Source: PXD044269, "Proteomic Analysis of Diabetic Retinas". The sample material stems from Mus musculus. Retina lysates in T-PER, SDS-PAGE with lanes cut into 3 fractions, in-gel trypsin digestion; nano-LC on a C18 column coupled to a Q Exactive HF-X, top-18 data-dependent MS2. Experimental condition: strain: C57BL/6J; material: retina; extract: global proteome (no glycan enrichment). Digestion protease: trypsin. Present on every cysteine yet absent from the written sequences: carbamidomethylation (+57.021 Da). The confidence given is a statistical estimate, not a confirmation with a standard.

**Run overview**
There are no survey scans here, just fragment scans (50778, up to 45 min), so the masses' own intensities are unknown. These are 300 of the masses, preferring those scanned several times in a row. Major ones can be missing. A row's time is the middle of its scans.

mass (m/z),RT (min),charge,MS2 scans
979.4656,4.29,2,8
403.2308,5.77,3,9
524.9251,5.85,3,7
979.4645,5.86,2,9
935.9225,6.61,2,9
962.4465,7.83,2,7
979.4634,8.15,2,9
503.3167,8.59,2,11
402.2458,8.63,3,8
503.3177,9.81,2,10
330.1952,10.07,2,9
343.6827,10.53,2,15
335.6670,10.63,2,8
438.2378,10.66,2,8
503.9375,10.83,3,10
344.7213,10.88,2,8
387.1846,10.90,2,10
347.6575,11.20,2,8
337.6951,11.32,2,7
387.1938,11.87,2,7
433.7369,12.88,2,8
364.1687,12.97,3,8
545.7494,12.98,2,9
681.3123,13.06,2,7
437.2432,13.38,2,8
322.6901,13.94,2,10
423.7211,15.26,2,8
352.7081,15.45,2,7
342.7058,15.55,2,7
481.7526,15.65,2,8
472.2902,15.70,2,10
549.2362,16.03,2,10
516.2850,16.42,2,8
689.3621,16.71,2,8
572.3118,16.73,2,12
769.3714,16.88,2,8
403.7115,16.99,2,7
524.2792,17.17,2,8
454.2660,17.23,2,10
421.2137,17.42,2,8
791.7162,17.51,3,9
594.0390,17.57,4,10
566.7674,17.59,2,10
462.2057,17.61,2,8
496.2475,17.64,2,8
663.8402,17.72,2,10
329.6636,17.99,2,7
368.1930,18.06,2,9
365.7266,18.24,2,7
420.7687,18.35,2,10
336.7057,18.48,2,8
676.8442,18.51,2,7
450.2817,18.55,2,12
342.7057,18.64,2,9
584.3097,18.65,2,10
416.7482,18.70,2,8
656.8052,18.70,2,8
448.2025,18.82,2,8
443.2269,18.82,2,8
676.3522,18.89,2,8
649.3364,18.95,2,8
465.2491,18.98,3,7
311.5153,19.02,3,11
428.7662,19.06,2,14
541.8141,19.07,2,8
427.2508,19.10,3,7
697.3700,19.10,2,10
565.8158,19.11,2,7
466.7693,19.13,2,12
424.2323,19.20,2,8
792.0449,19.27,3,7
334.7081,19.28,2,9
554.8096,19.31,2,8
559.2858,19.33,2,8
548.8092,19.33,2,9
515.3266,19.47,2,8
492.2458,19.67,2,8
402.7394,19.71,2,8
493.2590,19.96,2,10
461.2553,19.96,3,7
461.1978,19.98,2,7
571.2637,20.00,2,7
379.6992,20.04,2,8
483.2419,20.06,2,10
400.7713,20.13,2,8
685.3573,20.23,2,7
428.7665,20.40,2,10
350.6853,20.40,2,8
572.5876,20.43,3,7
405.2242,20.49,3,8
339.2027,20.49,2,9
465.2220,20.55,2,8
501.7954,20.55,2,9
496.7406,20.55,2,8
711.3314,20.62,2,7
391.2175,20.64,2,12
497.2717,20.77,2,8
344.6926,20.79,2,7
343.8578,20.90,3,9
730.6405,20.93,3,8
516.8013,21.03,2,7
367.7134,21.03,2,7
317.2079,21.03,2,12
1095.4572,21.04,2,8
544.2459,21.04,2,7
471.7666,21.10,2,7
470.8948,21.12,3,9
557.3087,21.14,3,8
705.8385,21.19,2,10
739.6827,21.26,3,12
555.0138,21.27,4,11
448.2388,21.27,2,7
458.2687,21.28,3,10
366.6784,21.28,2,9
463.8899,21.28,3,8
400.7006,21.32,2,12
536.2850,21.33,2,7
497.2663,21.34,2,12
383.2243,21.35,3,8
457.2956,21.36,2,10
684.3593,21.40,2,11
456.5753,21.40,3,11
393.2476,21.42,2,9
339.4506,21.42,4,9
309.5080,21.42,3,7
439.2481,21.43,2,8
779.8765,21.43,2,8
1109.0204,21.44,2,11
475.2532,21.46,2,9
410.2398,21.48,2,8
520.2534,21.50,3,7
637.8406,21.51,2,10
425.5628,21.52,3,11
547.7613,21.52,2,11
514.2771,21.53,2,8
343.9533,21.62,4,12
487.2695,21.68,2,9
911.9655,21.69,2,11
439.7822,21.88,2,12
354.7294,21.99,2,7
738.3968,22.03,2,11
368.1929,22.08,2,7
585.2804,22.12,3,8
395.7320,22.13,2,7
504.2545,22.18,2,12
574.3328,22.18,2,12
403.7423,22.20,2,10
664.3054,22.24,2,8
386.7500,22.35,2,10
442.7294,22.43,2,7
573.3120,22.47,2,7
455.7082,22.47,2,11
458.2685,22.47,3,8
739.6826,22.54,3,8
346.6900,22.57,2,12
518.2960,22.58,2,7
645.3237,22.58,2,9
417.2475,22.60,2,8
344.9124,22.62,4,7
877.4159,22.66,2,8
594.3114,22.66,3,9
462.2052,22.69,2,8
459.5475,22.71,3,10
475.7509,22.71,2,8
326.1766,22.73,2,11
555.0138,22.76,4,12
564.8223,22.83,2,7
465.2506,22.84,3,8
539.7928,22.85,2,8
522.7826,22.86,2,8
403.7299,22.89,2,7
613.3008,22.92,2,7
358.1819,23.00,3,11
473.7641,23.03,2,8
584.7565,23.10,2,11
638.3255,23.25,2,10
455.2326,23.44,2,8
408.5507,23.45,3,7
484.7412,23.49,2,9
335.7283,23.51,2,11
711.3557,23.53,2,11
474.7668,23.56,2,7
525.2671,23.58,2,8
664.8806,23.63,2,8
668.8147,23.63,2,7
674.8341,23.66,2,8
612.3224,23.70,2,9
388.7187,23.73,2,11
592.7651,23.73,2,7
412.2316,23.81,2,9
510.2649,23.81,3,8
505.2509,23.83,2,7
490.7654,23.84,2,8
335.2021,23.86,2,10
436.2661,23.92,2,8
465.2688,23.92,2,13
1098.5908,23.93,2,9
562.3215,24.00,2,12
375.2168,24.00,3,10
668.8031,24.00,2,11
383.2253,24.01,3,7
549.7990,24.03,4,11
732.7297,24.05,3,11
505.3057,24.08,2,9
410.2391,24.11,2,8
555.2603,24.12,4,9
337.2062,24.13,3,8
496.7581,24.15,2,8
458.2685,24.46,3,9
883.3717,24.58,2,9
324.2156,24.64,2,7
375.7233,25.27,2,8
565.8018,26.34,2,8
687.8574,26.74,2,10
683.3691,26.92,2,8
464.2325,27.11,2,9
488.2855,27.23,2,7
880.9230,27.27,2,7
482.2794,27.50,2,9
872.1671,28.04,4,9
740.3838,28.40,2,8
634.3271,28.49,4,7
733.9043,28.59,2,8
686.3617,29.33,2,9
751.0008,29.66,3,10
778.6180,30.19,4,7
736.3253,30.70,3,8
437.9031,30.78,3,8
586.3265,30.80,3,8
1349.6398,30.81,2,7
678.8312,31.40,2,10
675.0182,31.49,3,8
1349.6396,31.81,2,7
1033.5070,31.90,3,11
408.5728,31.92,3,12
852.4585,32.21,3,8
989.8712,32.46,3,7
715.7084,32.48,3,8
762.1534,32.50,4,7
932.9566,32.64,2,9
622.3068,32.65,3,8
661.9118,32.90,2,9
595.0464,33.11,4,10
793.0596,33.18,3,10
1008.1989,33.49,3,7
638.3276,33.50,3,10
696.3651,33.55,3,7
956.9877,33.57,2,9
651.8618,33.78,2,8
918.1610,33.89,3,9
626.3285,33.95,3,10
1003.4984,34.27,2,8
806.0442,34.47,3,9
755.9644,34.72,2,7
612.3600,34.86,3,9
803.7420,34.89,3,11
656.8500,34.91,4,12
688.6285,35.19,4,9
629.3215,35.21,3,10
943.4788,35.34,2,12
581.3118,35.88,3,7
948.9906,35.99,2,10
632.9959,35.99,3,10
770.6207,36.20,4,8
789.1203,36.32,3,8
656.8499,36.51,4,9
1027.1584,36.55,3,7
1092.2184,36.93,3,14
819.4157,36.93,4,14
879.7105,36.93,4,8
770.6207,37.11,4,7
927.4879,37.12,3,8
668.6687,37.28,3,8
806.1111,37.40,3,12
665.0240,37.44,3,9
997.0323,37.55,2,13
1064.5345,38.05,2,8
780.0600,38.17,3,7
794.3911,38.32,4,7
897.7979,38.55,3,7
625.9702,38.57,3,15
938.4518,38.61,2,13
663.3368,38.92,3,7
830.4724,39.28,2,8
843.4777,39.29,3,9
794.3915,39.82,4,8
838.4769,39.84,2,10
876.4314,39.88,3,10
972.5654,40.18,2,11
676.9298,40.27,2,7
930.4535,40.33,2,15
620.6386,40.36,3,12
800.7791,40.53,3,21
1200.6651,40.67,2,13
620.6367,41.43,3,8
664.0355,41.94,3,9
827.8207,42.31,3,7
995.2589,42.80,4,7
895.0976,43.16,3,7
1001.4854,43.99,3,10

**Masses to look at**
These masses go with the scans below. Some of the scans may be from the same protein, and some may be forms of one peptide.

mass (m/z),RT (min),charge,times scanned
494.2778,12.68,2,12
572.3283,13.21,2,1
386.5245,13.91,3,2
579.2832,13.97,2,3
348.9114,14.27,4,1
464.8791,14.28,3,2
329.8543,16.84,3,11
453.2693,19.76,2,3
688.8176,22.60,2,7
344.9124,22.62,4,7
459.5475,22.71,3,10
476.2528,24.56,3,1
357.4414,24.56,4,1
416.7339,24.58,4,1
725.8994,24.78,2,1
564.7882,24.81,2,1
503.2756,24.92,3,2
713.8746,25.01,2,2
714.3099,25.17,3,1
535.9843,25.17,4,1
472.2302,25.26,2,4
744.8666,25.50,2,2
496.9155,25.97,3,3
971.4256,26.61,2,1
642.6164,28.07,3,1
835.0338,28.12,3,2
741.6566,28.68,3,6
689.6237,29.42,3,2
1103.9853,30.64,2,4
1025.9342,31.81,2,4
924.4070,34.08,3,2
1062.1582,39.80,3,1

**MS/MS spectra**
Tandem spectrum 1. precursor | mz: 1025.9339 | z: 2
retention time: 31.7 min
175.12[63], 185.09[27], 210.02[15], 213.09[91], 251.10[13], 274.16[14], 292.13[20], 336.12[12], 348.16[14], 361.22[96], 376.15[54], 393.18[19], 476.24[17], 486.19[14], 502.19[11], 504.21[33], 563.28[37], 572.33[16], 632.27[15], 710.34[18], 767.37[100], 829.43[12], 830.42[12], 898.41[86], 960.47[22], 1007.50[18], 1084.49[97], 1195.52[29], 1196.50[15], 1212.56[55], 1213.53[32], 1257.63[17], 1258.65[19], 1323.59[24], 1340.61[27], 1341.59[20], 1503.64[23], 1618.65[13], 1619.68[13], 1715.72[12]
Fragment assignments:
175.12  y1 +R
361.22  y3 +SV
563.28  y5 +SD
710.34  y6 +F
767.37  y7 +G
898.41  y8 +M
1084.49  y9 +W
1212.56  y10 +Q
1340.61  y11 +Q
1715.72  y14 +PDY
336.12  b3 +GDY
1195.52  y10-17
1323.59  y11-17
185.09  int. PD-28
213.09  int. PD
292.13  int. YQ
376.15  int. DYP
504.21  int. PDYQ
632.27  int. PDYQQ
Plausible peptides:
  GDYPDYQQWMGFSDSVR - near certain
From: Gamma-crystallin D (Crygd, P04342) (or a close relative)

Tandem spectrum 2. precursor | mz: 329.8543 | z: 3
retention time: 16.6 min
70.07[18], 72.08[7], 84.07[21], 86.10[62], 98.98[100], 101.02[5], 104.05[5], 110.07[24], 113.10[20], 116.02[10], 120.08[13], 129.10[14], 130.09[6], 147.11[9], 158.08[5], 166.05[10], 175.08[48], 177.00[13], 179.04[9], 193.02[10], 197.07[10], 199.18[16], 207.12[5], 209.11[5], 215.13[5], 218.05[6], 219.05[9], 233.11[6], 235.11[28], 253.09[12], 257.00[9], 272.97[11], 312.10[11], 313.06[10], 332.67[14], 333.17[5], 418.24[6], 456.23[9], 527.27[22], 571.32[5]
Fragment assignments:
456.23  y4
527.27  y5 +A
332.67  y6^2+ +H
199.18  a2
70.07  P immonium
86.10  L/I immonium
110.07  H immonium
Plausible peptides:
  LIPHAGSHR - very likely
From: Gamma-crystallin D (Crygd, P04342) (or a close relative)

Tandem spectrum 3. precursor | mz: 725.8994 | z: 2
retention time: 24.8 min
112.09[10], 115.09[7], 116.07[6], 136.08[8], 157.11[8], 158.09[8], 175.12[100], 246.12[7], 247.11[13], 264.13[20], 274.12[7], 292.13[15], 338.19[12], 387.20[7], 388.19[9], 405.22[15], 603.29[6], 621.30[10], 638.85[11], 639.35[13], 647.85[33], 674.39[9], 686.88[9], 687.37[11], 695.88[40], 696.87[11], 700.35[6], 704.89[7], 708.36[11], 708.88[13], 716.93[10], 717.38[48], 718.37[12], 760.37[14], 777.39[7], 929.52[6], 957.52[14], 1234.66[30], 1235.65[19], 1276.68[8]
Fragment assignments:
175.12  y1 +R
777.39  y6
292.13  b2 +QY
405.22  b3 +L
674.39  b5 +LR
957.52  b8 +PGE
1276.68  b10 +YR
638.85  b10^2+
157.11  y1-18
158.09  y1-17
760.37  y6-17
274.12  b2-18
387.20  b3-18
388.19  b3-17
264.13  a2
929.52  a8
717.38  precursor-17^2+
603.29  int. PGEYR
112.09  R-17 immonium
136.08  Y immonium
639.35  b10^2+ isotope
Plausible peptides:
  QYLLRPGEYRR - near certain
From: Gamma-crystallin D (Crygd, P04342) (or a close relative)

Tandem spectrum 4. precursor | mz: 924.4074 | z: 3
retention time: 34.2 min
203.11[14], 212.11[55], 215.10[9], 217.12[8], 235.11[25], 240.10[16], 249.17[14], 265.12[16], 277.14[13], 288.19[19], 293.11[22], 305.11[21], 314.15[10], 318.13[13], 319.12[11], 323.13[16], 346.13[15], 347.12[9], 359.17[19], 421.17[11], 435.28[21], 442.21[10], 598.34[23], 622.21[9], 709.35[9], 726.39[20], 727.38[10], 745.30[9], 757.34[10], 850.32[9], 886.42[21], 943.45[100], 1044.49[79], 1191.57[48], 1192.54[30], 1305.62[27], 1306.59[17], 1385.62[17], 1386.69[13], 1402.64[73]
Fragment assignments:
435.28  y3 +FLR
598.34  y4 +Y
726.39  y5 +Q
886.42  y6 +C
943.45  y7 +G
1044.49  y8 +T
1191.57  y9 +F
1305.62  y10 +N
1402.64  y11 +P
215.10  b2 +VD
1385.62  y11-17
757.34  y12-17^2+
265.12  int. YE-28
293.11  int. YE
318.13  int. WM
319.12  int. CW-28
347.12  int. CW
359.17  int. PNF
Plausible peptides:
  VDSGCWMLYEQPNFTGCQYFLR - very likely
From: Gamma-crystallin D (Crygd, P04342)

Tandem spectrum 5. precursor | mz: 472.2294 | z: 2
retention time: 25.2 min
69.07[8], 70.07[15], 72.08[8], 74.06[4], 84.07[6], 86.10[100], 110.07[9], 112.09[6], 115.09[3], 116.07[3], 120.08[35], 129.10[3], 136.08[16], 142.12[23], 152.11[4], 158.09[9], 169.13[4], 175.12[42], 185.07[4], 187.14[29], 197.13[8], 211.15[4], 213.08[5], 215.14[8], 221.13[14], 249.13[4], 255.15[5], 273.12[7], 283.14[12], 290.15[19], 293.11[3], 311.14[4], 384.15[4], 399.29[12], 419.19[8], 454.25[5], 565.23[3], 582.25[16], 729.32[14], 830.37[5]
Fragment assignments:
175.12  y1 +R
290.15  y2 +D
419.19  y3 +E
582.25  y4 +Y
729.32  y5 +F
830.37  y6 +T
215.14  b2 +IT
273.12  y2-17
565.23  y4-17
197.13  b2-18
187.14  a2
283.14  int. FY-28
293.11  int. YE
311.14  int. FY
74.06  T immonium
86.10  L/I immonium
112.09  R-17 immonium
120.08  F immonium
136.08  Y immonium
Plausible peptides:
  ITFYEDR - near certain
From: Gamma-crystallin D (Crygd, P04342) (or a close relative)

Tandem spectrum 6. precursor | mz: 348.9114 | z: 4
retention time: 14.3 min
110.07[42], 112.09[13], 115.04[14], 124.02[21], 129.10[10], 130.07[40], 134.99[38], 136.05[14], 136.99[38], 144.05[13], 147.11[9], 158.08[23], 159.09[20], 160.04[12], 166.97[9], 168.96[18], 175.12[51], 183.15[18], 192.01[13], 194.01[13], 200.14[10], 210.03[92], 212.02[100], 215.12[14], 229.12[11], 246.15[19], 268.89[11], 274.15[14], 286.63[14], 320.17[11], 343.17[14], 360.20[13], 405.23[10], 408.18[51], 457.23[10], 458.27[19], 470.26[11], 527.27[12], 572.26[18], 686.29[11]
Fragment assignments:
175.12  y1 +R
246.15  y2 +A
360.20  y3 +N
320.17  b2 +RY
457.23  b3 +H
229.12  b3^2+
572.26  b4 +D
286.63  b4^2+
408.18  b6^2+ +WG
343.17  y3-17
110.07  H immonium
159.09  W immonium
Plausible peptides:
  RYHDWGAM[+15.9949]NAR - near certain
From: Gamma-crystallin D (Crygd, P04342) (or a close relative)

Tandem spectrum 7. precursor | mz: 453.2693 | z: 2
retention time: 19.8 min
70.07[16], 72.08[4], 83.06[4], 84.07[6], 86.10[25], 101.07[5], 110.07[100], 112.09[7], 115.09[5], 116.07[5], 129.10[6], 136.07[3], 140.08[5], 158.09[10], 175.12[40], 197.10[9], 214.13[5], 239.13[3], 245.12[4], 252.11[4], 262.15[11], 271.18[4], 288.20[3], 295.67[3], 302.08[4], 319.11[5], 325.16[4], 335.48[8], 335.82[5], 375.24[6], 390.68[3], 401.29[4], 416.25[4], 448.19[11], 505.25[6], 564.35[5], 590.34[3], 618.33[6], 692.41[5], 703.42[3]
Fragment assignments:
175.12  y1 +R
288.20  y2 +L
401.29  y3 +L
564.35  y4 +Y
692.41  y5 +Q
214.13  b2 +GR
505.25  b4 +QY
618.33  b5 +L
158.09  y1-17
271.18  y2-17
416.25  y6-17^2+
197.10  b2-17
325.16  b3-17
590.34  a5
86.10  L/I immonium
101.07  Q immonium
112.09  R-17 immonium
136.07  Y immonium
Plausible peptides:
  GRQYLLR - near certain
From: Gamma-crystallin D (Crygd, P04342) (or a close relative)

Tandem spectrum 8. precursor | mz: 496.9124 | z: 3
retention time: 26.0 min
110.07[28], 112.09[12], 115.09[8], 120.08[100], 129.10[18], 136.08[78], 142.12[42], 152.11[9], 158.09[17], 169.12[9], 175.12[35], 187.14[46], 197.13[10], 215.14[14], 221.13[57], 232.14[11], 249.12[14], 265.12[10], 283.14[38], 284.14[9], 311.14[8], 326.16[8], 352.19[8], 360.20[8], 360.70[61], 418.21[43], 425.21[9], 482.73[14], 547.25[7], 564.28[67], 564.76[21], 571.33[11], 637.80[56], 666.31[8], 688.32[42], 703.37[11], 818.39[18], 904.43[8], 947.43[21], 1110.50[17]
Fragment assignments:
175.12  y1 +R
232.14  y2 +G
360.20  y3 +Q
360.70  y6^2+ +RGF
418.21  y7^2+ +D
482.73  y8^2+ +E
637.80  y10^2+ +FY
688.32  y11^2+ +T
158.09  y1-17
703.37  y6-17
352.19  y6-17^2+
818.39  y7-17
947.43  y8-17
1110.50  y9-17
197.13  b2-18
187.14  a2
221.13  int. TF-28
249.12  int. TF
112.09  R-17 immonium
120.08  F immonium
136.08  Y immonium
Plausible peptides:
  ITFYEDRGFQGR - near certain
From: Gamma-crystallin D (Crygd, P04342) (or a close relative)

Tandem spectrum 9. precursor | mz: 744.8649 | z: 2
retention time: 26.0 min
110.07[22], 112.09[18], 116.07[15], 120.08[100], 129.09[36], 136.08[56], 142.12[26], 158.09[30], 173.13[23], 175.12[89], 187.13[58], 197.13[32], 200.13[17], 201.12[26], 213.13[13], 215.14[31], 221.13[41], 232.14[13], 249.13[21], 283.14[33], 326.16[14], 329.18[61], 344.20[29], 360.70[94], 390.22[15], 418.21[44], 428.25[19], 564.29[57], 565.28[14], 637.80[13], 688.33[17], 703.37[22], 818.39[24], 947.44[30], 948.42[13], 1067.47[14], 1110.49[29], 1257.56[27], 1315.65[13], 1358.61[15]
The same neutral mass as scan 8, at another charge and at about the same time. Shared peaks include scan 8's y1, y2, y6^2+, y7^2+, y10^2+ and y11^2+.
Fragment assignments:
175.12  y1 +R
232.14  y2 +G
564.29  y5 +GFQ
360.70  y6^2+ +R
418.21  y7^2+ +D
637.80  y10^2+ +FYE
688.33  y11^2+ +T
215.14  b2 +IT
158.09  y1-17
703.37  y6-17
818.39  y7-17
947.44  y8-17
1110.49  y9-17
1257.56  y10-17
1358.61  y11-17
197.13  b2-18
344.20  b3-18
112.09  R-17 immonium
120.08  F immonium
136.08  Y immonium
Plausible peptides:
  ITFYEDRGFQGR - near certain
From: Gamma-crystallin D (Crygd, P04342) (or a close relative)

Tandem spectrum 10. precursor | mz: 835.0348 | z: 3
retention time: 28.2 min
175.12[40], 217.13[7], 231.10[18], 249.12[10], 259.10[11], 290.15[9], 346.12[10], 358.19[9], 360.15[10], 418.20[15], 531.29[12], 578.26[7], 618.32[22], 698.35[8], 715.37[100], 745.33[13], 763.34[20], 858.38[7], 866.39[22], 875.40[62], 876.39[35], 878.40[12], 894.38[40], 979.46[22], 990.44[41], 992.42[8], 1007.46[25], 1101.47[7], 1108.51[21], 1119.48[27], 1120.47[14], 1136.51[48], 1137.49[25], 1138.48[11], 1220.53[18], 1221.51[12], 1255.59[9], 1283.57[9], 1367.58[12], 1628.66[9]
Fragment assignments:
175.12  y1 +R
290.15  y2 +D
418.20  y3 +Q
531.29  y4 +L
618.32  y5 +S
715.37  y6 +P
358.19  y6^2+
875.40  y7 +C
990.44  y8 +D
1119.48  y9 +E
1220.53  y10 +T
1367.58  y11 +F
578.26  b4
763.34  b6 +GQ
894.38  b7 +M
1007.46  b8 +I
1136.51  b9 +E
1283.57  b10 +F
698.35  y6-17
858.38  y7-17
1101.47  y9-18
745.33  b6-18
979.46  a8
1108.51  a9
249.12  int. FT
346.12  int. TED
Plausible peptides:
  EEYRGQMIEFTEDCPSLQDR - near certain
From: Gamma-crystallin D (Crygd, P04342)

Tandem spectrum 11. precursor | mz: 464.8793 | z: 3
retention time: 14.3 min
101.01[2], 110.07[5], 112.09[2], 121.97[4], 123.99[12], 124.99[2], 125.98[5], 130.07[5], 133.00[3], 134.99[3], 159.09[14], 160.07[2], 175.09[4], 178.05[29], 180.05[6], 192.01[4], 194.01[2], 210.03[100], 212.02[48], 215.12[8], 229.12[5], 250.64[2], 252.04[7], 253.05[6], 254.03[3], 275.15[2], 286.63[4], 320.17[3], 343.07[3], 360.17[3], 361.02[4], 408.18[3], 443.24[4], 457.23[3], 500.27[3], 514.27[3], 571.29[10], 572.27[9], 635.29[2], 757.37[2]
Same neutral mass as scan 6, in a different charge state and at about the same time. The peaks in common include scan 6's b2, b3, b3^2+, b4, b4^2+ and b6^2+.
Fragment assignments:
635.29  y6
320.17  b2 +RY
457.23  b3 +H
229.12  b3^2+
572.27  b4 +D
286.63  b4^2+
408.18  b6^2+ +WG
443.24  y4-64
514.27  y5-64
571.29  y6-64
110.07  H immonium
112.09  R-17 immonium
159.09  W immonium
Plausible peptides:
  RYHDWGAM[+15.9949]NAR - very likely
From: Gamma-crystallin D (Crygd, P04342) (or a close relative)

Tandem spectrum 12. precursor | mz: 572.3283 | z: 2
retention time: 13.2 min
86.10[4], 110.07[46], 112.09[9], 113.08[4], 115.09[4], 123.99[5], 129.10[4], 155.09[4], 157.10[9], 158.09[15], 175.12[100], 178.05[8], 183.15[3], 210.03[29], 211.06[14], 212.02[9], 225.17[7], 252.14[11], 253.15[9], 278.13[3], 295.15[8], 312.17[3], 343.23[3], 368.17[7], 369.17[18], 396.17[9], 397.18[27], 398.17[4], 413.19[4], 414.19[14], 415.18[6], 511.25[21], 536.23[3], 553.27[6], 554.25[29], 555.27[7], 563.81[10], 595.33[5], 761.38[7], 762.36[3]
Fragment assignments:
175.12  y1 +R
312.17  y2 +H
761.38  y7
158.09  y1-17
295.15  y2-17
563.81  precursor-17^2+
86.10  L/I immonium
110.07  H immonium
112.09  R-17 immonium
Plausible peptides:
  RLIPHAGSHR - long shot
From: Gamma-crystallin D (Crygd, P04342) (or a close relative), if the peptide is right

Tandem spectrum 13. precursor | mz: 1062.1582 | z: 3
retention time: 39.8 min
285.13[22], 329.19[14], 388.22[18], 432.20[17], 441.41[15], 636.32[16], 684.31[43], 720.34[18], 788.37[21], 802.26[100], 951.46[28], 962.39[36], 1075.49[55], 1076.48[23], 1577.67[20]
Fragment assignments:
684.31  y5
962.39  y7 +YD
1075.49  y8 +L
1577.67  y12
285.13  b2 +FH
432.20  b3 +F
788.37  b6 +NEI
Plausible peptides:
  FHFNEIYSLN[+0.9840]VLEGCWVLYDMTNYR - likely
  FHFNEIYSLNVLEGCWVLYDMTNYR via the M+1 peak - long shot
The extra dalton could be deamidation or an isotope peak.
From: Gamma-crystallin D (Crygd, P04342)

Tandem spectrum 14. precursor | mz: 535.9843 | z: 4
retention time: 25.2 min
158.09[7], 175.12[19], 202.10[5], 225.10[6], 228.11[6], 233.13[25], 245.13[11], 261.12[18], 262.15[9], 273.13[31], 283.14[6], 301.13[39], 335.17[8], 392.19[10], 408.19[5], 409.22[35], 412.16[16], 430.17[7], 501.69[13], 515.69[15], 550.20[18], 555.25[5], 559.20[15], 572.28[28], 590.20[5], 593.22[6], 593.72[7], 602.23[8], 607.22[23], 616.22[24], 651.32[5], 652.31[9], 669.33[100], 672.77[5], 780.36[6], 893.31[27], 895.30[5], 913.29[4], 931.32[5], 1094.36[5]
Fragment assignments:
175.12  y1 +R
262.15  y2 +S
409.22  y3 +F
572.28  y4 +Y
669.33  y5 +P
335.17  y5^2+
301.13  b2 +HY
430.17  b3 +E
590.20  b4 +C
893.31  b7 +STD
515.69  b8^2+ +H
559.20  b9^2+ +S
616.22  b10^2+ +N
672.77  b11^2+ +L
158.09  y1-17
245.13  y2-17
392.19  y3-17
555.25  y4-17
651.32  y5-18
652.31  y5-17
412.16  b3-18
550.20  b9-18^2+
607.22  b10-18^2+
273.13  a2
225.10  int. HS
233.13  int. PY-28
261.12  int. PY
408.19  int. PYF
Plausible peptides:
  HYECSTDHSNLQPYFSR - near certain
From: Gamma-crystallin D (Crygd, P04342) (or a close relative)

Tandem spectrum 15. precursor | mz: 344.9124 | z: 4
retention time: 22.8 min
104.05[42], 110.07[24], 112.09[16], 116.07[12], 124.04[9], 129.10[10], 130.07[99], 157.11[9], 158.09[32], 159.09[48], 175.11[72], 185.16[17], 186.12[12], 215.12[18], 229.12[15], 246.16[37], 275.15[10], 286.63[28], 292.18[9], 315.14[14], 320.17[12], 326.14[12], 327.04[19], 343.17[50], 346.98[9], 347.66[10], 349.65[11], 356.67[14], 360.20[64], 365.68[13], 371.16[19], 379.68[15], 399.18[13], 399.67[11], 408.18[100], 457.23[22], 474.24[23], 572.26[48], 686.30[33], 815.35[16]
Compared with scan 11, the neutral mass is about 16.00 Da lighter. The peaks in common include that scan's b2, b3, b3^2+, b4, b4^2+ and b6^2+.
Fragment assignments:
246.16  y2 +AR
360.20  y3 +N
320.17  b2 +RY
457.23  b3 +H
229.12  b3^2+
572.26  b4 +D
286.63  b4^2+
815.35  b6 +WG
408.18  b6^2+
157.11  y1-18
158.09  y1-17
343.17  y3-17
399.18  b6-18^2+
399.67  b6-17^2+
292.18  a2
104.05  M immonium
110.07  H immonium
112.09  R-17 immonium
159.09  W immonium
Plausible peptides:
  RYHDWGAMNAR - near certain
From: Gamma-crystallin D (Crygd, P04342) (or a close relative)

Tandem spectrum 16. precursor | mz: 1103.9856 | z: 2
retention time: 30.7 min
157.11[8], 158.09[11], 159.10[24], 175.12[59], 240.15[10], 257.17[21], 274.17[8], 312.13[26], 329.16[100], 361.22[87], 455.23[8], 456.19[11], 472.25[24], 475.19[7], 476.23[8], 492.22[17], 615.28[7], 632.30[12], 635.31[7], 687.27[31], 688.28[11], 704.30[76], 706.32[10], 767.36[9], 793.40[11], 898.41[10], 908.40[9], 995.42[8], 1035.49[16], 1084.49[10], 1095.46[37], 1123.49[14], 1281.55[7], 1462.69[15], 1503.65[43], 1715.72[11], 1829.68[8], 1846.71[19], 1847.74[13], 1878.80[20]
Compared with scan 1, this peptide measures about 156.10 Da heavier. Shared peaks include that scan's y1, y3, y7, y8, y9 and y14. Moved by the same mass: that scan's b3 to 492.22 (b4 here).
Fragment assignments:
175.12  y1 +R
361.22  y3 +SV
767.36  y7
898.41  y8 +M
1084.49  y9 +W
1503.65  y12 +YQQ
1715.72  y14 +PD
1878.80  y15 +Y
329.16  b3 +RGD
492.22  b4 +Y
704.30  b6 +PD
995.42  b8 +YQ
1123.49  b9 +Q
157.11  y1-18
158.09  y1-17
312.13  b3-17
475.19  b4-17
687.27  b6-17
1095.46  precursor-17^2+
Plausible peptides:
  RGDYPDYQQWMGFSDSVR - near certain
From: Gamma-crystallin D (Crygd, P04342) (or a close relative)

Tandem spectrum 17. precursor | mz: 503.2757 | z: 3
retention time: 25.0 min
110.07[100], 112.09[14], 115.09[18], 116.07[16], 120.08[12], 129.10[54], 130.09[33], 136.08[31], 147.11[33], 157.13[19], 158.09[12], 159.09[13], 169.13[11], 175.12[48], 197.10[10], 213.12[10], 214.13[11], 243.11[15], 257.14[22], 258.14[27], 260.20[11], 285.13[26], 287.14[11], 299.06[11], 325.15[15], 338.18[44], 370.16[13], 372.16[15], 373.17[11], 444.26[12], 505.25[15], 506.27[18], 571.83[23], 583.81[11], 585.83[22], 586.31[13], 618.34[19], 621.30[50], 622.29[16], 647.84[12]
Compared with scan 7, the neutral mass is about 602.28 Da heavier. The peaks in common include scan 7's b2, b4, b5 and y1.
Fragment assignments:
175.12  y1 +R
338.18  y2 +Y
621.30  y5 +PGE
647.84  y10^2+
214.13  b2 +GR
505.25  b4 +QY
618.34  b5 +L
444.26  b7^2+ +LR
585.83  b10^2+ +PGE
158.09  y1-17
197.10  b2-17
112.09  R-17 immonium
136.08  Y immonium
Plausible peptides:
  GRQYLLRPGEYR - near certain
From: Gamma-crystallin D (Crygd, P04342) (or a close relative)

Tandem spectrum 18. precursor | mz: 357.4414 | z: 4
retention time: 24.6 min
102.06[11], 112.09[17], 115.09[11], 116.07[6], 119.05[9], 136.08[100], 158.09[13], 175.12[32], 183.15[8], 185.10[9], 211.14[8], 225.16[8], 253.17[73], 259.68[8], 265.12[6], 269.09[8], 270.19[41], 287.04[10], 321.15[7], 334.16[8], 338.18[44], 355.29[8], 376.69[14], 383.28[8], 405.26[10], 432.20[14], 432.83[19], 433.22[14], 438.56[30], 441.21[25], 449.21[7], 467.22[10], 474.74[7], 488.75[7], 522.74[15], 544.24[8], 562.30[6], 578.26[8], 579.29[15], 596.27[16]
Fragment assignments:
175.12  y1 +R
338.18  y2 +Y
467.22  y3 +E
596.27  y4 +E
376.69  y5^2+ +R
441.21  y6^2+ +E
522.74  y7^2+ +Y
579.29  y8^2+ +L
438.56  y9^3+ +R
270.19  b2 +IR
383.28  b3 +L
158.09  y1-17
321.15  y2-17
449.21  y3-18
578.26  y4-18
432.20  y6-18^2+
253.17  b2-17
544.24  int. EREE
102.06  E immonium
112.09  R-17 immonium
136.08  Y immonium
Plausible peptides:
  IRLYEREEYR - near certain
From: Gamma-crystallin D (Crygd, P04342)

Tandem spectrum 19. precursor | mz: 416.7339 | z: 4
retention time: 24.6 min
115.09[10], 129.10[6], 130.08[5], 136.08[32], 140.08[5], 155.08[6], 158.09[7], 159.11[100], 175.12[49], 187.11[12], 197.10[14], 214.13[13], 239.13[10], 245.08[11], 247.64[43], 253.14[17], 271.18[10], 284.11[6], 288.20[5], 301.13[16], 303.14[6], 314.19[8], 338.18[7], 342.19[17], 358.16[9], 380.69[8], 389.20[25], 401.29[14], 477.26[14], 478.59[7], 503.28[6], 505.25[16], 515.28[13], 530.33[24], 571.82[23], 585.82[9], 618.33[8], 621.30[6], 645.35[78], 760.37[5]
Against scan 17, this peptide measures about 156.10 Da heavier. The peaks in common include that scan's b2, b4, b5, b10^2+ and y1.
Fragment assignments:
175.12  y1 +R
247.64  y3^2+ +YR
389.20  y6^2+ +PGE
214.13  b2 +GR
342.19  b3 +Q
505.25  b4 +Y
618.33  b5 +L
585.82  b10^2+
158.09  y1-17
477.26  y3-17
239.13  y3-17^2+
760.37  y6-17
380.69  y6-17^2+
515.28  y8-17^2+
571.82  y9-17^2+
197.10  b2-17
314.19  a3
155.08  int. PG
136.08  Y immonium
Plausible peptides:
  GRQYLLRPGEYRR - near certain
From: Gamma-crystallin D (Crygd, P04342) (or a close relative)

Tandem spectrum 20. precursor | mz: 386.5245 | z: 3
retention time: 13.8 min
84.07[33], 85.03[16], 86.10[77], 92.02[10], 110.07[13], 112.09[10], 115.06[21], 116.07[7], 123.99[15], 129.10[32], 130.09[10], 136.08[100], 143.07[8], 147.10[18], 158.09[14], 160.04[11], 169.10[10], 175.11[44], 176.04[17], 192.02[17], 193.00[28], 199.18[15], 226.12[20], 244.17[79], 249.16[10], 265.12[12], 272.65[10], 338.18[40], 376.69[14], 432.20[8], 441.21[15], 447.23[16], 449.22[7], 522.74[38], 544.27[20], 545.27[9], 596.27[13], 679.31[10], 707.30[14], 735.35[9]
Compared with scan 18, this peptide measures about 269.18 Da lighter. Shared peaks include scan 18's y2, y4, y5^2+, y6^2+ and y7^2+.
Fragment assignments:
338.18  y2 +YR
596.27  y4 +EE
376.69  y5^2+ +R
441.21  y6^2+ +E
522.74  y7^2+ +Y
158.09  y1-17
449.22  y3-18
432.20  y6-18^2+
545.27  b4-17
272.65  b4-18^2+
249.16  a2
86.10  L/I immonium
112.09  R-17 immonium
136.08  Y immonium
Plausible peptides:
  LYEREEYR - near certain
From: Gamma-crystallin D (Crygd, P04342)

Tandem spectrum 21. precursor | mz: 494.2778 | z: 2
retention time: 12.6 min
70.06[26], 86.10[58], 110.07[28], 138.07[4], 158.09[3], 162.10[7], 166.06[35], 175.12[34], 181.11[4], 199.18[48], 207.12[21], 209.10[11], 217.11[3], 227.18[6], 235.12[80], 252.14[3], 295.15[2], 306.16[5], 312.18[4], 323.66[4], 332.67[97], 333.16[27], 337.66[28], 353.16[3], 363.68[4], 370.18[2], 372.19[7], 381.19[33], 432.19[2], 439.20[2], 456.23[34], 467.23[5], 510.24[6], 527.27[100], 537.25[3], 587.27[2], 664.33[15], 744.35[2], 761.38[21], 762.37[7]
Same neutral mass as scan 2, in a different charge state, but 4 min earlier. Recurring here: scan 2's y4, y5 and y6^2+.
Fragment assignments:
175.12  y1 +R
312.18  y2 +H
456.23  y4 +GS
527.27  y5 +A
664.33  y6 +H
332.67  y6^2+
761.38  y7 +P
381.19  y7^2+
227.18  b2 +LI
158.09  y1-17
295.15  y2-17
439.20  y4-17
510.24  y5-17
323.66  y6-18^2+
744.35  y7-17
372.19  y7-18^2+
199.18  a2
181.11  int. HA-28
207.12  int. PH-28
209.10  int. HA
235.12  int. PH
306.16  int. PHA
353.16  int. HAGS
587.27  int. PHAGSH
70.06  P immonium
86.10  L/I immonium
110.07  H immonium
Plausible peptides:
  LIPHAGSHR - near certain
From: Gamma-crystallin D (Crygd, P04342) (or a close relative)

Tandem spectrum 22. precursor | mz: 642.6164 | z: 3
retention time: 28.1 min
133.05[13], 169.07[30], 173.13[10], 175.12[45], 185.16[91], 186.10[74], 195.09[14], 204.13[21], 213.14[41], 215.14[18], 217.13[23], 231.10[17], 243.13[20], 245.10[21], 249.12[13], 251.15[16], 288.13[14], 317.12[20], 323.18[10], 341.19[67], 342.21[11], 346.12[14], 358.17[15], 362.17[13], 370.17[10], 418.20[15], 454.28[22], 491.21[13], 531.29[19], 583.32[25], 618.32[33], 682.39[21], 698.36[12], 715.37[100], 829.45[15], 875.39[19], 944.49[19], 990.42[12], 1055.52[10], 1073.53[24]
Relative to scan 10, the neutral mass is about 577.26 Da lighter. Recurring here: that scan's y1, y3, y4, y5, y6, y7 and y8. Shifted by that mass: that scan's b7 to 317.12 (b3 here).
Fragment assignments:
175.12  y1 +R
418.20  y3 +QD
531.29  y4 +L
618.32  y5 +S
715.37  y6 +P
875.39  y7 +C
990.42  y8 +D
317.12  b3 +GQM
346.12  int. TED
Plausible peptides:
  GQMIEFTEDCPSLQDR - near certain
From: Gamma-crystallin D (Crygd, P04342)

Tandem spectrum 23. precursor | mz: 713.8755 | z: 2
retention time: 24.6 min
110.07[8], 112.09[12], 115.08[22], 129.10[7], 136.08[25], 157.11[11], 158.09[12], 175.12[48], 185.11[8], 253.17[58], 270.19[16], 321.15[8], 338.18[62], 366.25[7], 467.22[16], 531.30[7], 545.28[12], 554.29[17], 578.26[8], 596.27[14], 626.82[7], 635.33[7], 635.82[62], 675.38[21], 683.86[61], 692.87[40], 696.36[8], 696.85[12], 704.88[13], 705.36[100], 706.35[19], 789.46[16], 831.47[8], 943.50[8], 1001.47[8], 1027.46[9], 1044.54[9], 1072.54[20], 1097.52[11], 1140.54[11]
The same neutral mass as scan 18, at another charge and at about the same time. Recurring here: that scan's b2, y1, y2, y3 and y4.
Fragment assignments:
175.12  y1 +R
338.18  y2 +Y
467.22  y3 +E
596.27  y4 +E
270.19  b2 +IR
675.38  b5 +LYE
831.47  b6 +R
545.28  b8^2+ +EE
626.82  b9^2+ +Y
157.11  y1-18
158.09  y1-17
321.15  y2-17
578.26  y4-18
1027.46  y7-17
253.17  b2-17
366.25  b3-17
943.50  b7-17
1072.54  b8-17
705.36  precursor-17^2+
112.09  R-17 immonium
136.08  Y immonium
Plausible peptides:
  IRLYEREEYR - near certain
From: Gamma-crystallin D (Crygd, P04342)

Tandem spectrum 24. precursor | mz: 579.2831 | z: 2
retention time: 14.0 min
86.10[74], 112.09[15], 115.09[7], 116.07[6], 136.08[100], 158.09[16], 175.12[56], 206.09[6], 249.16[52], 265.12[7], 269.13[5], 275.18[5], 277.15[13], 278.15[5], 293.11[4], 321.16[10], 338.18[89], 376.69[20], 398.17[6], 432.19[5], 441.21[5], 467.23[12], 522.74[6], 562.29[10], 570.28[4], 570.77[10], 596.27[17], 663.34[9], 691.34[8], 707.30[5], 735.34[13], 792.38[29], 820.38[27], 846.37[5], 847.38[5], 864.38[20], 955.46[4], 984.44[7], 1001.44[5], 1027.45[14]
The same neutral mass as scan 20, in a different charge state and at about the same time. The peaks in common include that scan's y2, y4, y5^2+, y6^2+ and y7^2+.
Fragment assignments:
175.12  y1 +R
338.18  y2 +Y
467.23  y3 +E
596.27  y4 +E
376.69  y5^2+ +R
441.21  y6^2+ +E
522.74  y7^2+ +Y
277.15  b2 +LY
562.29  b4 +ER
691.34  b5 +E
820.38  b6 +E
158.09  y1-17
321.16  y2-17
735.34  y5-17
864.38  y6-17
1027.45  y7-17
249.16  a2
792.38  a6
570.28  precursor-18^2+
570.77  precursor-17^2+
265.12  int. YE-28
293.11  int. YE
86.10  L/I immonium
112.09  R-17 immonium
136.08  Y immonium
Plausible peptides:
  LYEREEYR - near certain
From: Gamma-crystallin D (Crygd, P04342)

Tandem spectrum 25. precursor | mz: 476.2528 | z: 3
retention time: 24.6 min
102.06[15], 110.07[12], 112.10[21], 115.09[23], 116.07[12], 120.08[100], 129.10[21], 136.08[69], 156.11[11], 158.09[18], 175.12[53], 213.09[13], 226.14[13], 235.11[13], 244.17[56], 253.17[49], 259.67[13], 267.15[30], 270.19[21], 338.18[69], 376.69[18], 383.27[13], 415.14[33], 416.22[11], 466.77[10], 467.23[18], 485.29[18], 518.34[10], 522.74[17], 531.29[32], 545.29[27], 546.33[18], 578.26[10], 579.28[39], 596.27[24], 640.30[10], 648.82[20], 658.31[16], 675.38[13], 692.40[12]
The same neutral mass as scan 18, at another charge and at about the same time. Recurring here: scan 18's b3, y1, y2, y3, y4, y5^2+, y7^2+ and y8^2+.
Fragment assignments:
175.12  y1 +R
338.18  y2 +Y
467.23  y3 +E
596.27  y4 +E
376.69  y5^2+ +R
522.74  y7^2+ +YE
579.28  y8^2+ +L
270.19  b2 +IR
383.27  b3 +L
546.33  b4 +Y
675.38  b5 +E
545.29  b8^2+ +REE
158.09  y1-17
578.26  y4-18
648.82  y9-17^2+
253.17  b2-17
518.34  a4
102.06  E immonium
136.08  Y immonium
Plausible peptides:
  IRLYEREEYR - near certain
From: Gamma-crystallin D (Crygd, P04342)

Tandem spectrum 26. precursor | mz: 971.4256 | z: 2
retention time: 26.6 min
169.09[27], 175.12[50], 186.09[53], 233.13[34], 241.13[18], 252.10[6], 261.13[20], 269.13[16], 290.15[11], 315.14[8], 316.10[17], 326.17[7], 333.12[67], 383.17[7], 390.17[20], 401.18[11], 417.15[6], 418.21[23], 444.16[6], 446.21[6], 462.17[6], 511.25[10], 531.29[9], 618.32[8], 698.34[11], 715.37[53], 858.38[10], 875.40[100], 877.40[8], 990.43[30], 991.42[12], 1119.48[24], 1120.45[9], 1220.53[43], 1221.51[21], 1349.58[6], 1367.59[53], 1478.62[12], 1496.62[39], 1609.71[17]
Against scan 22, the neutral mass is about 16.01 Da heavier. The peaks in common include scan 22's y1, y3, y4, y5, y6, y7 and y8.
Fragment assignments:
175.12  y1 +R
290.15  y2 +D
418.21  y3 +Q
531.29  y4 +L
618.32  y5 +S
715.37  y6 +P
875.40  y7 +C
990.43  y8 +D
1119.48  y9 +E
1220.53  y10 +T
1367.59  y11 +F
1496.62  y12 +E
1609.71  y13 +I
186.09  b2 +GQ
333.12  b3 +M[+15.9949]
446.21  b4 +I
401.18  y3-17
698.34  y6-17
858.38  y7-17
1349.58  y11-18
1478.62  y12-18
316.10  b3-17
511.25  b5-64
233.13  int. M[+15.9949]I-28
261.13  int. M[+15.9949]I
390.17  int. M[+15.9949]IE
Plausible peptides:
  GQM[+15.9949]IEFTEDCPSLQDR - very likely
From: Gamma-crystallin D (Crygd, P04342)

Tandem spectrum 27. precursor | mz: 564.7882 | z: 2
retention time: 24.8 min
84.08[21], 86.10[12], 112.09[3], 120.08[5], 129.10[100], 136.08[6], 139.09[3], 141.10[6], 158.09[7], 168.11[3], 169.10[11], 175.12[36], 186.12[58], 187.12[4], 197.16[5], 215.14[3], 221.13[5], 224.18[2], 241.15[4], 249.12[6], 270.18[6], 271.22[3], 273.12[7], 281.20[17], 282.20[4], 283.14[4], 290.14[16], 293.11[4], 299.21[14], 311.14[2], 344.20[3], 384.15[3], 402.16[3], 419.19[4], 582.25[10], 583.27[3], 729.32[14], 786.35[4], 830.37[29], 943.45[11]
Against scan 5, the neutral mass is about 185.12 Da heavier. The peaks in common include that scan's y1, y2, y3, y4, y5 and y6.
Fragment assignments:
175.12  y1 +R
290.14  y2 +D
419.19  y3 +E
582.25  y4 +Y
729.32  y5 +F
830.37  y6 +T
943.45  y7 +I
186.12  b2 +GK
299.21  b3 +I
273.12  y2-17
402.16  y3-17
168.11  b2-18
169.10  b2-17
281.20  b3-18
271.22  a3
215.14  int. IT
221.13  int. TF-28
249.12  int. TF
283.14  int. FY-28
293.11  int. YE
311.14  int. FY
84.08  K-17 immonium
86.10  L/I immonium
112.09  R-17 immonium
120.08  F immonium
136.08  Y immonium
Plausible peptides:
  GKITFYEDR - near certain
From: Gamma-crystallin D (Crygd, P04342) (or a close relative)

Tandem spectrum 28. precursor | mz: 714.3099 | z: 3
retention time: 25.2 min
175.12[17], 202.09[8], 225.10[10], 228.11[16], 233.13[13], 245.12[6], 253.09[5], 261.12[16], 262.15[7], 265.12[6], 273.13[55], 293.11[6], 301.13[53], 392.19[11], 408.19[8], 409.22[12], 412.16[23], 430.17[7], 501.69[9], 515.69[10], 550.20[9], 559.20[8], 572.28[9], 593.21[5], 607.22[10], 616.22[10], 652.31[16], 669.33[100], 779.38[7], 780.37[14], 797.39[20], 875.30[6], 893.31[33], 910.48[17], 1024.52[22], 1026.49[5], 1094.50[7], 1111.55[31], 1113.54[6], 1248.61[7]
The same neutral mass as scan 14, at another charge and at about the same time. Shared peaks include scan 14's b8^2+, b9^2+, b10^2+, y1, y2, y3, y4 and y5.
Fragment assignments:
175.12  y1 +R
262.15  y2 +S
409.22  y3 +F
572.28  y4 +Y
669.33  y5 +P
797.39  y6 +Q
910.48  y7 +L
1024.52  y8 +N
1111.55  y9 +S
1248.61  y10 +H
301.13  b2 +HY
430.17  b3 +E
893.31  b7
515.69  b8^2+ +H
559.20  b9^2+ +S
616.22  b10^2+ +N
245.12  y2-17
392.19  y3-17
652.31  y5-17
779.38  y6-18
780.37  y6-17
412.16  b3-18
875.30  b7-18
550.20  b9-18^2+
607.22  b10-18^2+
273.13  a2
225.10  int. HS
233.13  int. PY-28
253.09  int. DH
261.12  int. PY
265.12  int. YE-28
293.11  int. YE
408.19  int. PYF
Plausible peptides:
  HYECSTDHSNLQPYFSR - near certain
From: Gamma-crystallin D (Crygd, P04342) (or a close relative)

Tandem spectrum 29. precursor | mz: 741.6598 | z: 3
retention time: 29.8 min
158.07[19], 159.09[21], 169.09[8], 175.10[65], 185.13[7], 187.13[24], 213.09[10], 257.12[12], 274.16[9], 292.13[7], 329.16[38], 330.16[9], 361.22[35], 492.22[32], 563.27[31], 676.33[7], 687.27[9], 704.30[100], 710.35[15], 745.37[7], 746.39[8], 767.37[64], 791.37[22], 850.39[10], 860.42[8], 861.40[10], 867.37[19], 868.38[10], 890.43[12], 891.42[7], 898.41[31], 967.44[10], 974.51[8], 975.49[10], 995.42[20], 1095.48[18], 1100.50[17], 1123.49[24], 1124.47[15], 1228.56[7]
Compared with scan 16, the neutral mass is about 16.00 Da heavier. Recurring here: that scan's b3, b4, b6, b8, b9, y3 and y7.
Fragment assignments:
361.22  y3 +SVR
563.27  y5 +SD
710.35  y6 +F
767.37  y7 +G
329.16  b3 +RGD
492.22  b4 +Y
704.30  b6 +PD
867.37  b7 +Y
995.42  b8 +Q
1123.49  b9 +Q
687.27  b6-17
1095.48  a9
213.09  int. PD
292.13  int. YQ
159.09  W immonium
Plausible peptides:
  RGDYPDYQQWM[+15.9949]GFSDSVR - very likely
  RGDYPDYQQW[+15.9949]MGFSDSVR - long shot
These differ only in where the modification sits.
From: Gamma-crystallin D (Crygd, P04342) (or a close relative)

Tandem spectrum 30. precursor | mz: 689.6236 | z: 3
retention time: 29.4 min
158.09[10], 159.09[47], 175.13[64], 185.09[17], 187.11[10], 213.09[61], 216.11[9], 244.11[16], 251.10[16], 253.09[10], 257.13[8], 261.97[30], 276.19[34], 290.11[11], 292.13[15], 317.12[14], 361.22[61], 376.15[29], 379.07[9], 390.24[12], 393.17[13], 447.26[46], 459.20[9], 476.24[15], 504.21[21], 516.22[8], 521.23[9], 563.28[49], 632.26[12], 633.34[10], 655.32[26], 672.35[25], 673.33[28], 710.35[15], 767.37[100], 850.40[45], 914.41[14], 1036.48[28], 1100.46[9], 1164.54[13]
Relative to scan 1, this peptide measures about 16.00 Da heavier. Recurring here: scan 1's y3, y5, y6 and y7. Moved by the same mass: scan 1's y8 to 914.41, y9 to 1100.46.
Fragment assignments:
361.22  y3 +SVR
476.24  y4 +D
563.28  y5 +S
710.35  y6 +F
767.37  y7 +G
914.41  y8 +M[+15.9949]
1100.46  y9 +W
850.40  y8-64
1036.48  y9-64
1164.54  y10-64
292.13  int. GFS
376.15  int. DYP
504.21  int. PDYQ
159.09  W immonium
Plausible peptides:
  GDYPDYQQWM[+15.9949]GFSDSVR - very likely
From: Gamma-crystallin D (Crygd, P04342) (or a close relative)

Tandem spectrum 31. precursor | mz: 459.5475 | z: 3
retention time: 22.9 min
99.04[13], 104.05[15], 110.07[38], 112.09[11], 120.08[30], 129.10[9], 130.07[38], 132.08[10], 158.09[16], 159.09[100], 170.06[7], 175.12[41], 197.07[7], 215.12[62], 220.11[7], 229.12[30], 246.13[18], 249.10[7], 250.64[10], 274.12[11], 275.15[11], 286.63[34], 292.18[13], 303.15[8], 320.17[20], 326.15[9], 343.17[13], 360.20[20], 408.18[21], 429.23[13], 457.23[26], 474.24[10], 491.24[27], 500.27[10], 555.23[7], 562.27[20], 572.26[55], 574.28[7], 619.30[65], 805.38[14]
Same neutral mass as scan 15, at another charge and at about the same time. The peaks in common include that scan's b2, b3, b3^2+, b4, b4^2+, b6^2+ and y3.
Fragment assignments:
175.12  y1 +R
360.20  y3 +NA
491.24  y4 +M
562.27  y5 +A
619.30  y6 +G
805.38  y7 +W
320.17  b2 +RY
457.23  b3 +H
229.12  b3^2+
572.26  b4 +D
286.63  b4^2+
408.18  b6^2+ +WG
158.09  y1-17
343.17  y3-17
303.15  b2-17
220.11  b3-18^2+
555.23  b4-17
292.18  a2
429.23  a3
104.05  M immonium
110.07  H immonium
112.09  R-17 immonium
159.09  W immonium
Plausible peptides:
  RYHDWGAMNAR - near certain
From: Gamma-crystallin D (Crygd, P04342) (or a close relative)

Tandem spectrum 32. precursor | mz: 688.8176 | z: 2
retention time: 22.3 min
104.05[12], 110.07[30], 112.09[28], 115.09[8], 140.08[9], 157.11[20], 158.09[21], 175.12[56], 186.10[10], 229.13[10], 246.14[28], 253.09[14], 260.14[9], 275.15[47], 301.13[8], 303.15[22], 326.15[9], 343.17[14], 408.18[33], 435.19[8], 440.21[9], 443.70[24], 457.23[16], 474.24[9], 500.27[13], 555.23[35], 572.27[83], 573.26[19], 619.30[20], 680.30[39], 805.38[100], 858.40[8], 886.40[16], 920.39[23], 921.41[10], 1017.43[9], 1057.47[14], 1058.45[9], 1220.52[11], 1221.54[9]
The same neutral mass as scan 31, in a different charge state. Recurring here: scan 31's b3, b6^2+, y1, y6 and y7.
Fragment assignments:
175.12  y1 +R
619.30  y6
805.38  y7 +W
920.39  y8 +D
1057.47  y9 +H
1220.52  y10 +Y
457.23  b3 +RYH
408.18  b6^2+ +DWG
886.40  b7 +A
443.70  b7^2+
1017.43  b8 +M
157.11  y1-18
158.09  y1-17
229.13  y2-17
343.17  y3-17
303.15  b2-17
440.21  b3-17
555.23  b4-17
435.19  b7-17^2+
858.40  a7
680.30  precursor-17^2+
253.09  int. HD
301.13  int. YH
104.05  M immonium
110.07  H immonium
112.09  R-17 immonium
Plausible peptides:
  RYHDWGAMNAR - near certain
From: Gamma-crystallin D (Crygd, P04342) (or a close relative)

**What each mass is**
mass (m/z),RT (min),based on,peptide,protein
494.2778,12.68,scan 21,LIPHAGSHR,Crygd (or a close relative)
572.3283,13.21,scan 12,RLIPHAGSHR (only a guess),"Crygd (or a close relative), if the peptide is right"
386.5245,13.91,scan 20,LYEREEYR,Crygd
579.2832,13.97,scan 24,LYEREEYR,Crygd
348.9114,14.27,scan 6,RYHDWGAM[+15.9949]NAR,Crygd (or a close relative)
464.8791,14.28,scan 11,RYHDWGAM[+15.9949]NAR,Crygd (or a close relative)
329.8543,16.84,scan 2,LIPHAGSHR,Crygd (or a close relative)
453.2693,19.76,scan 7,GRQYLLR,Crygd (or a close relative)
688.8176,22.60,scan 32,RYHDWGAMNAR,Crygd (or a close relative)
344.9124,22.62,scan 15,RYHDWGAMNAR,Crygd (or a close relative)
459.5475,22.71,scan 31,RYHDWGAMNAR,Crygd (or a close relative)
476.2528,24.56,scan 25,IRLYEREEYR,Crygd
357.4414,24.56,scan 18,IRLYEREEYR,Crygd
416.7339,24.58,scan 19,GRQYLLRPGEYRR,Crygd (or a close relative)
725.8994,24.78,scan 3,QYLLRPGEYRR,Crygd (or a close relative)
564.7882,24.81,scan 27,GKITFYEDR,Crygd (or a close relative)
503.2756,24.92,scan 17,GRQYLLRPGEYR,Crygd (or a close relative)
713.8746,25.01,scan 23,IRLYEREEYR,Crygd
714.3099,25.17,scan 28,HYECSTDHSNLQPYFSR,Crygd (or a close relative)
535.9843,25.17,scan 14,HYECSTDHSNLQPYFSR,Crygd (or a close relative)
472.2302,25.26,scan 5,ITFYEDR,Crygd (or a close relative)
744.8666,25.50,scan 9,ITFYEDRGFQGR,Crygd (or a close relative)
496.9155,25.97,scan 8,ITFYEDRGFQGR,Crygd (or a close relative)
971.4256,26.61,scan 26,GQM[+15.9949]IEFTEDCPSLQDR,Crygd
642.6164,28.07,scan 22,GQMIEFTEDCPSLQDR,Crygd
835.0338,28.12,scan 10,EEYRGQMIEFTEDCPSLQDR,Crygd
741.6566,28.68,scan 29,RGDYPDYQQWM[+15.9949]GFSDSVR (site uncertain),Crygd (or a close relative)
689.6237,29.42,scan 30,GDYPDYQQWM[+15.9949]GFSDSVR,Crygd (or a close relative)
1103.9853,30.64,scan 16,RGDYPDYQQWMGFSDSVR,Crygd (or a close relative)
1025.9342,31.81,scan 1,GDYPDYQQWMGFSDSVR,Crygd (or a close relative)
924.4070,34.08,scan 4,VDSGCWMLYEQPNFTGCQYFLR,Crygd
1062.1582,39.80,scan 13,FHFNEIYSLN[+0.9840]VLEGCWVLYDMTNYR (uncertain),Crygd

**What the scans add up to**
- Scans 1, 2, 3, 4, 5, 6, 7, 8, 9, 10, 11, 13, 14, 15, 16, 17, 18, 19, 20, 21, 22, 23, 24, 25, 26, 27, 28, 29, 30, 31 and 32: 18 peptides of Gamma-crystallin D (Crygd, P04342). These scans cover residues 2-32, 38-77 and 81-163 of its 174 residues. 12 of the peptides could also come from a close relative. Scan 12 may belong here too.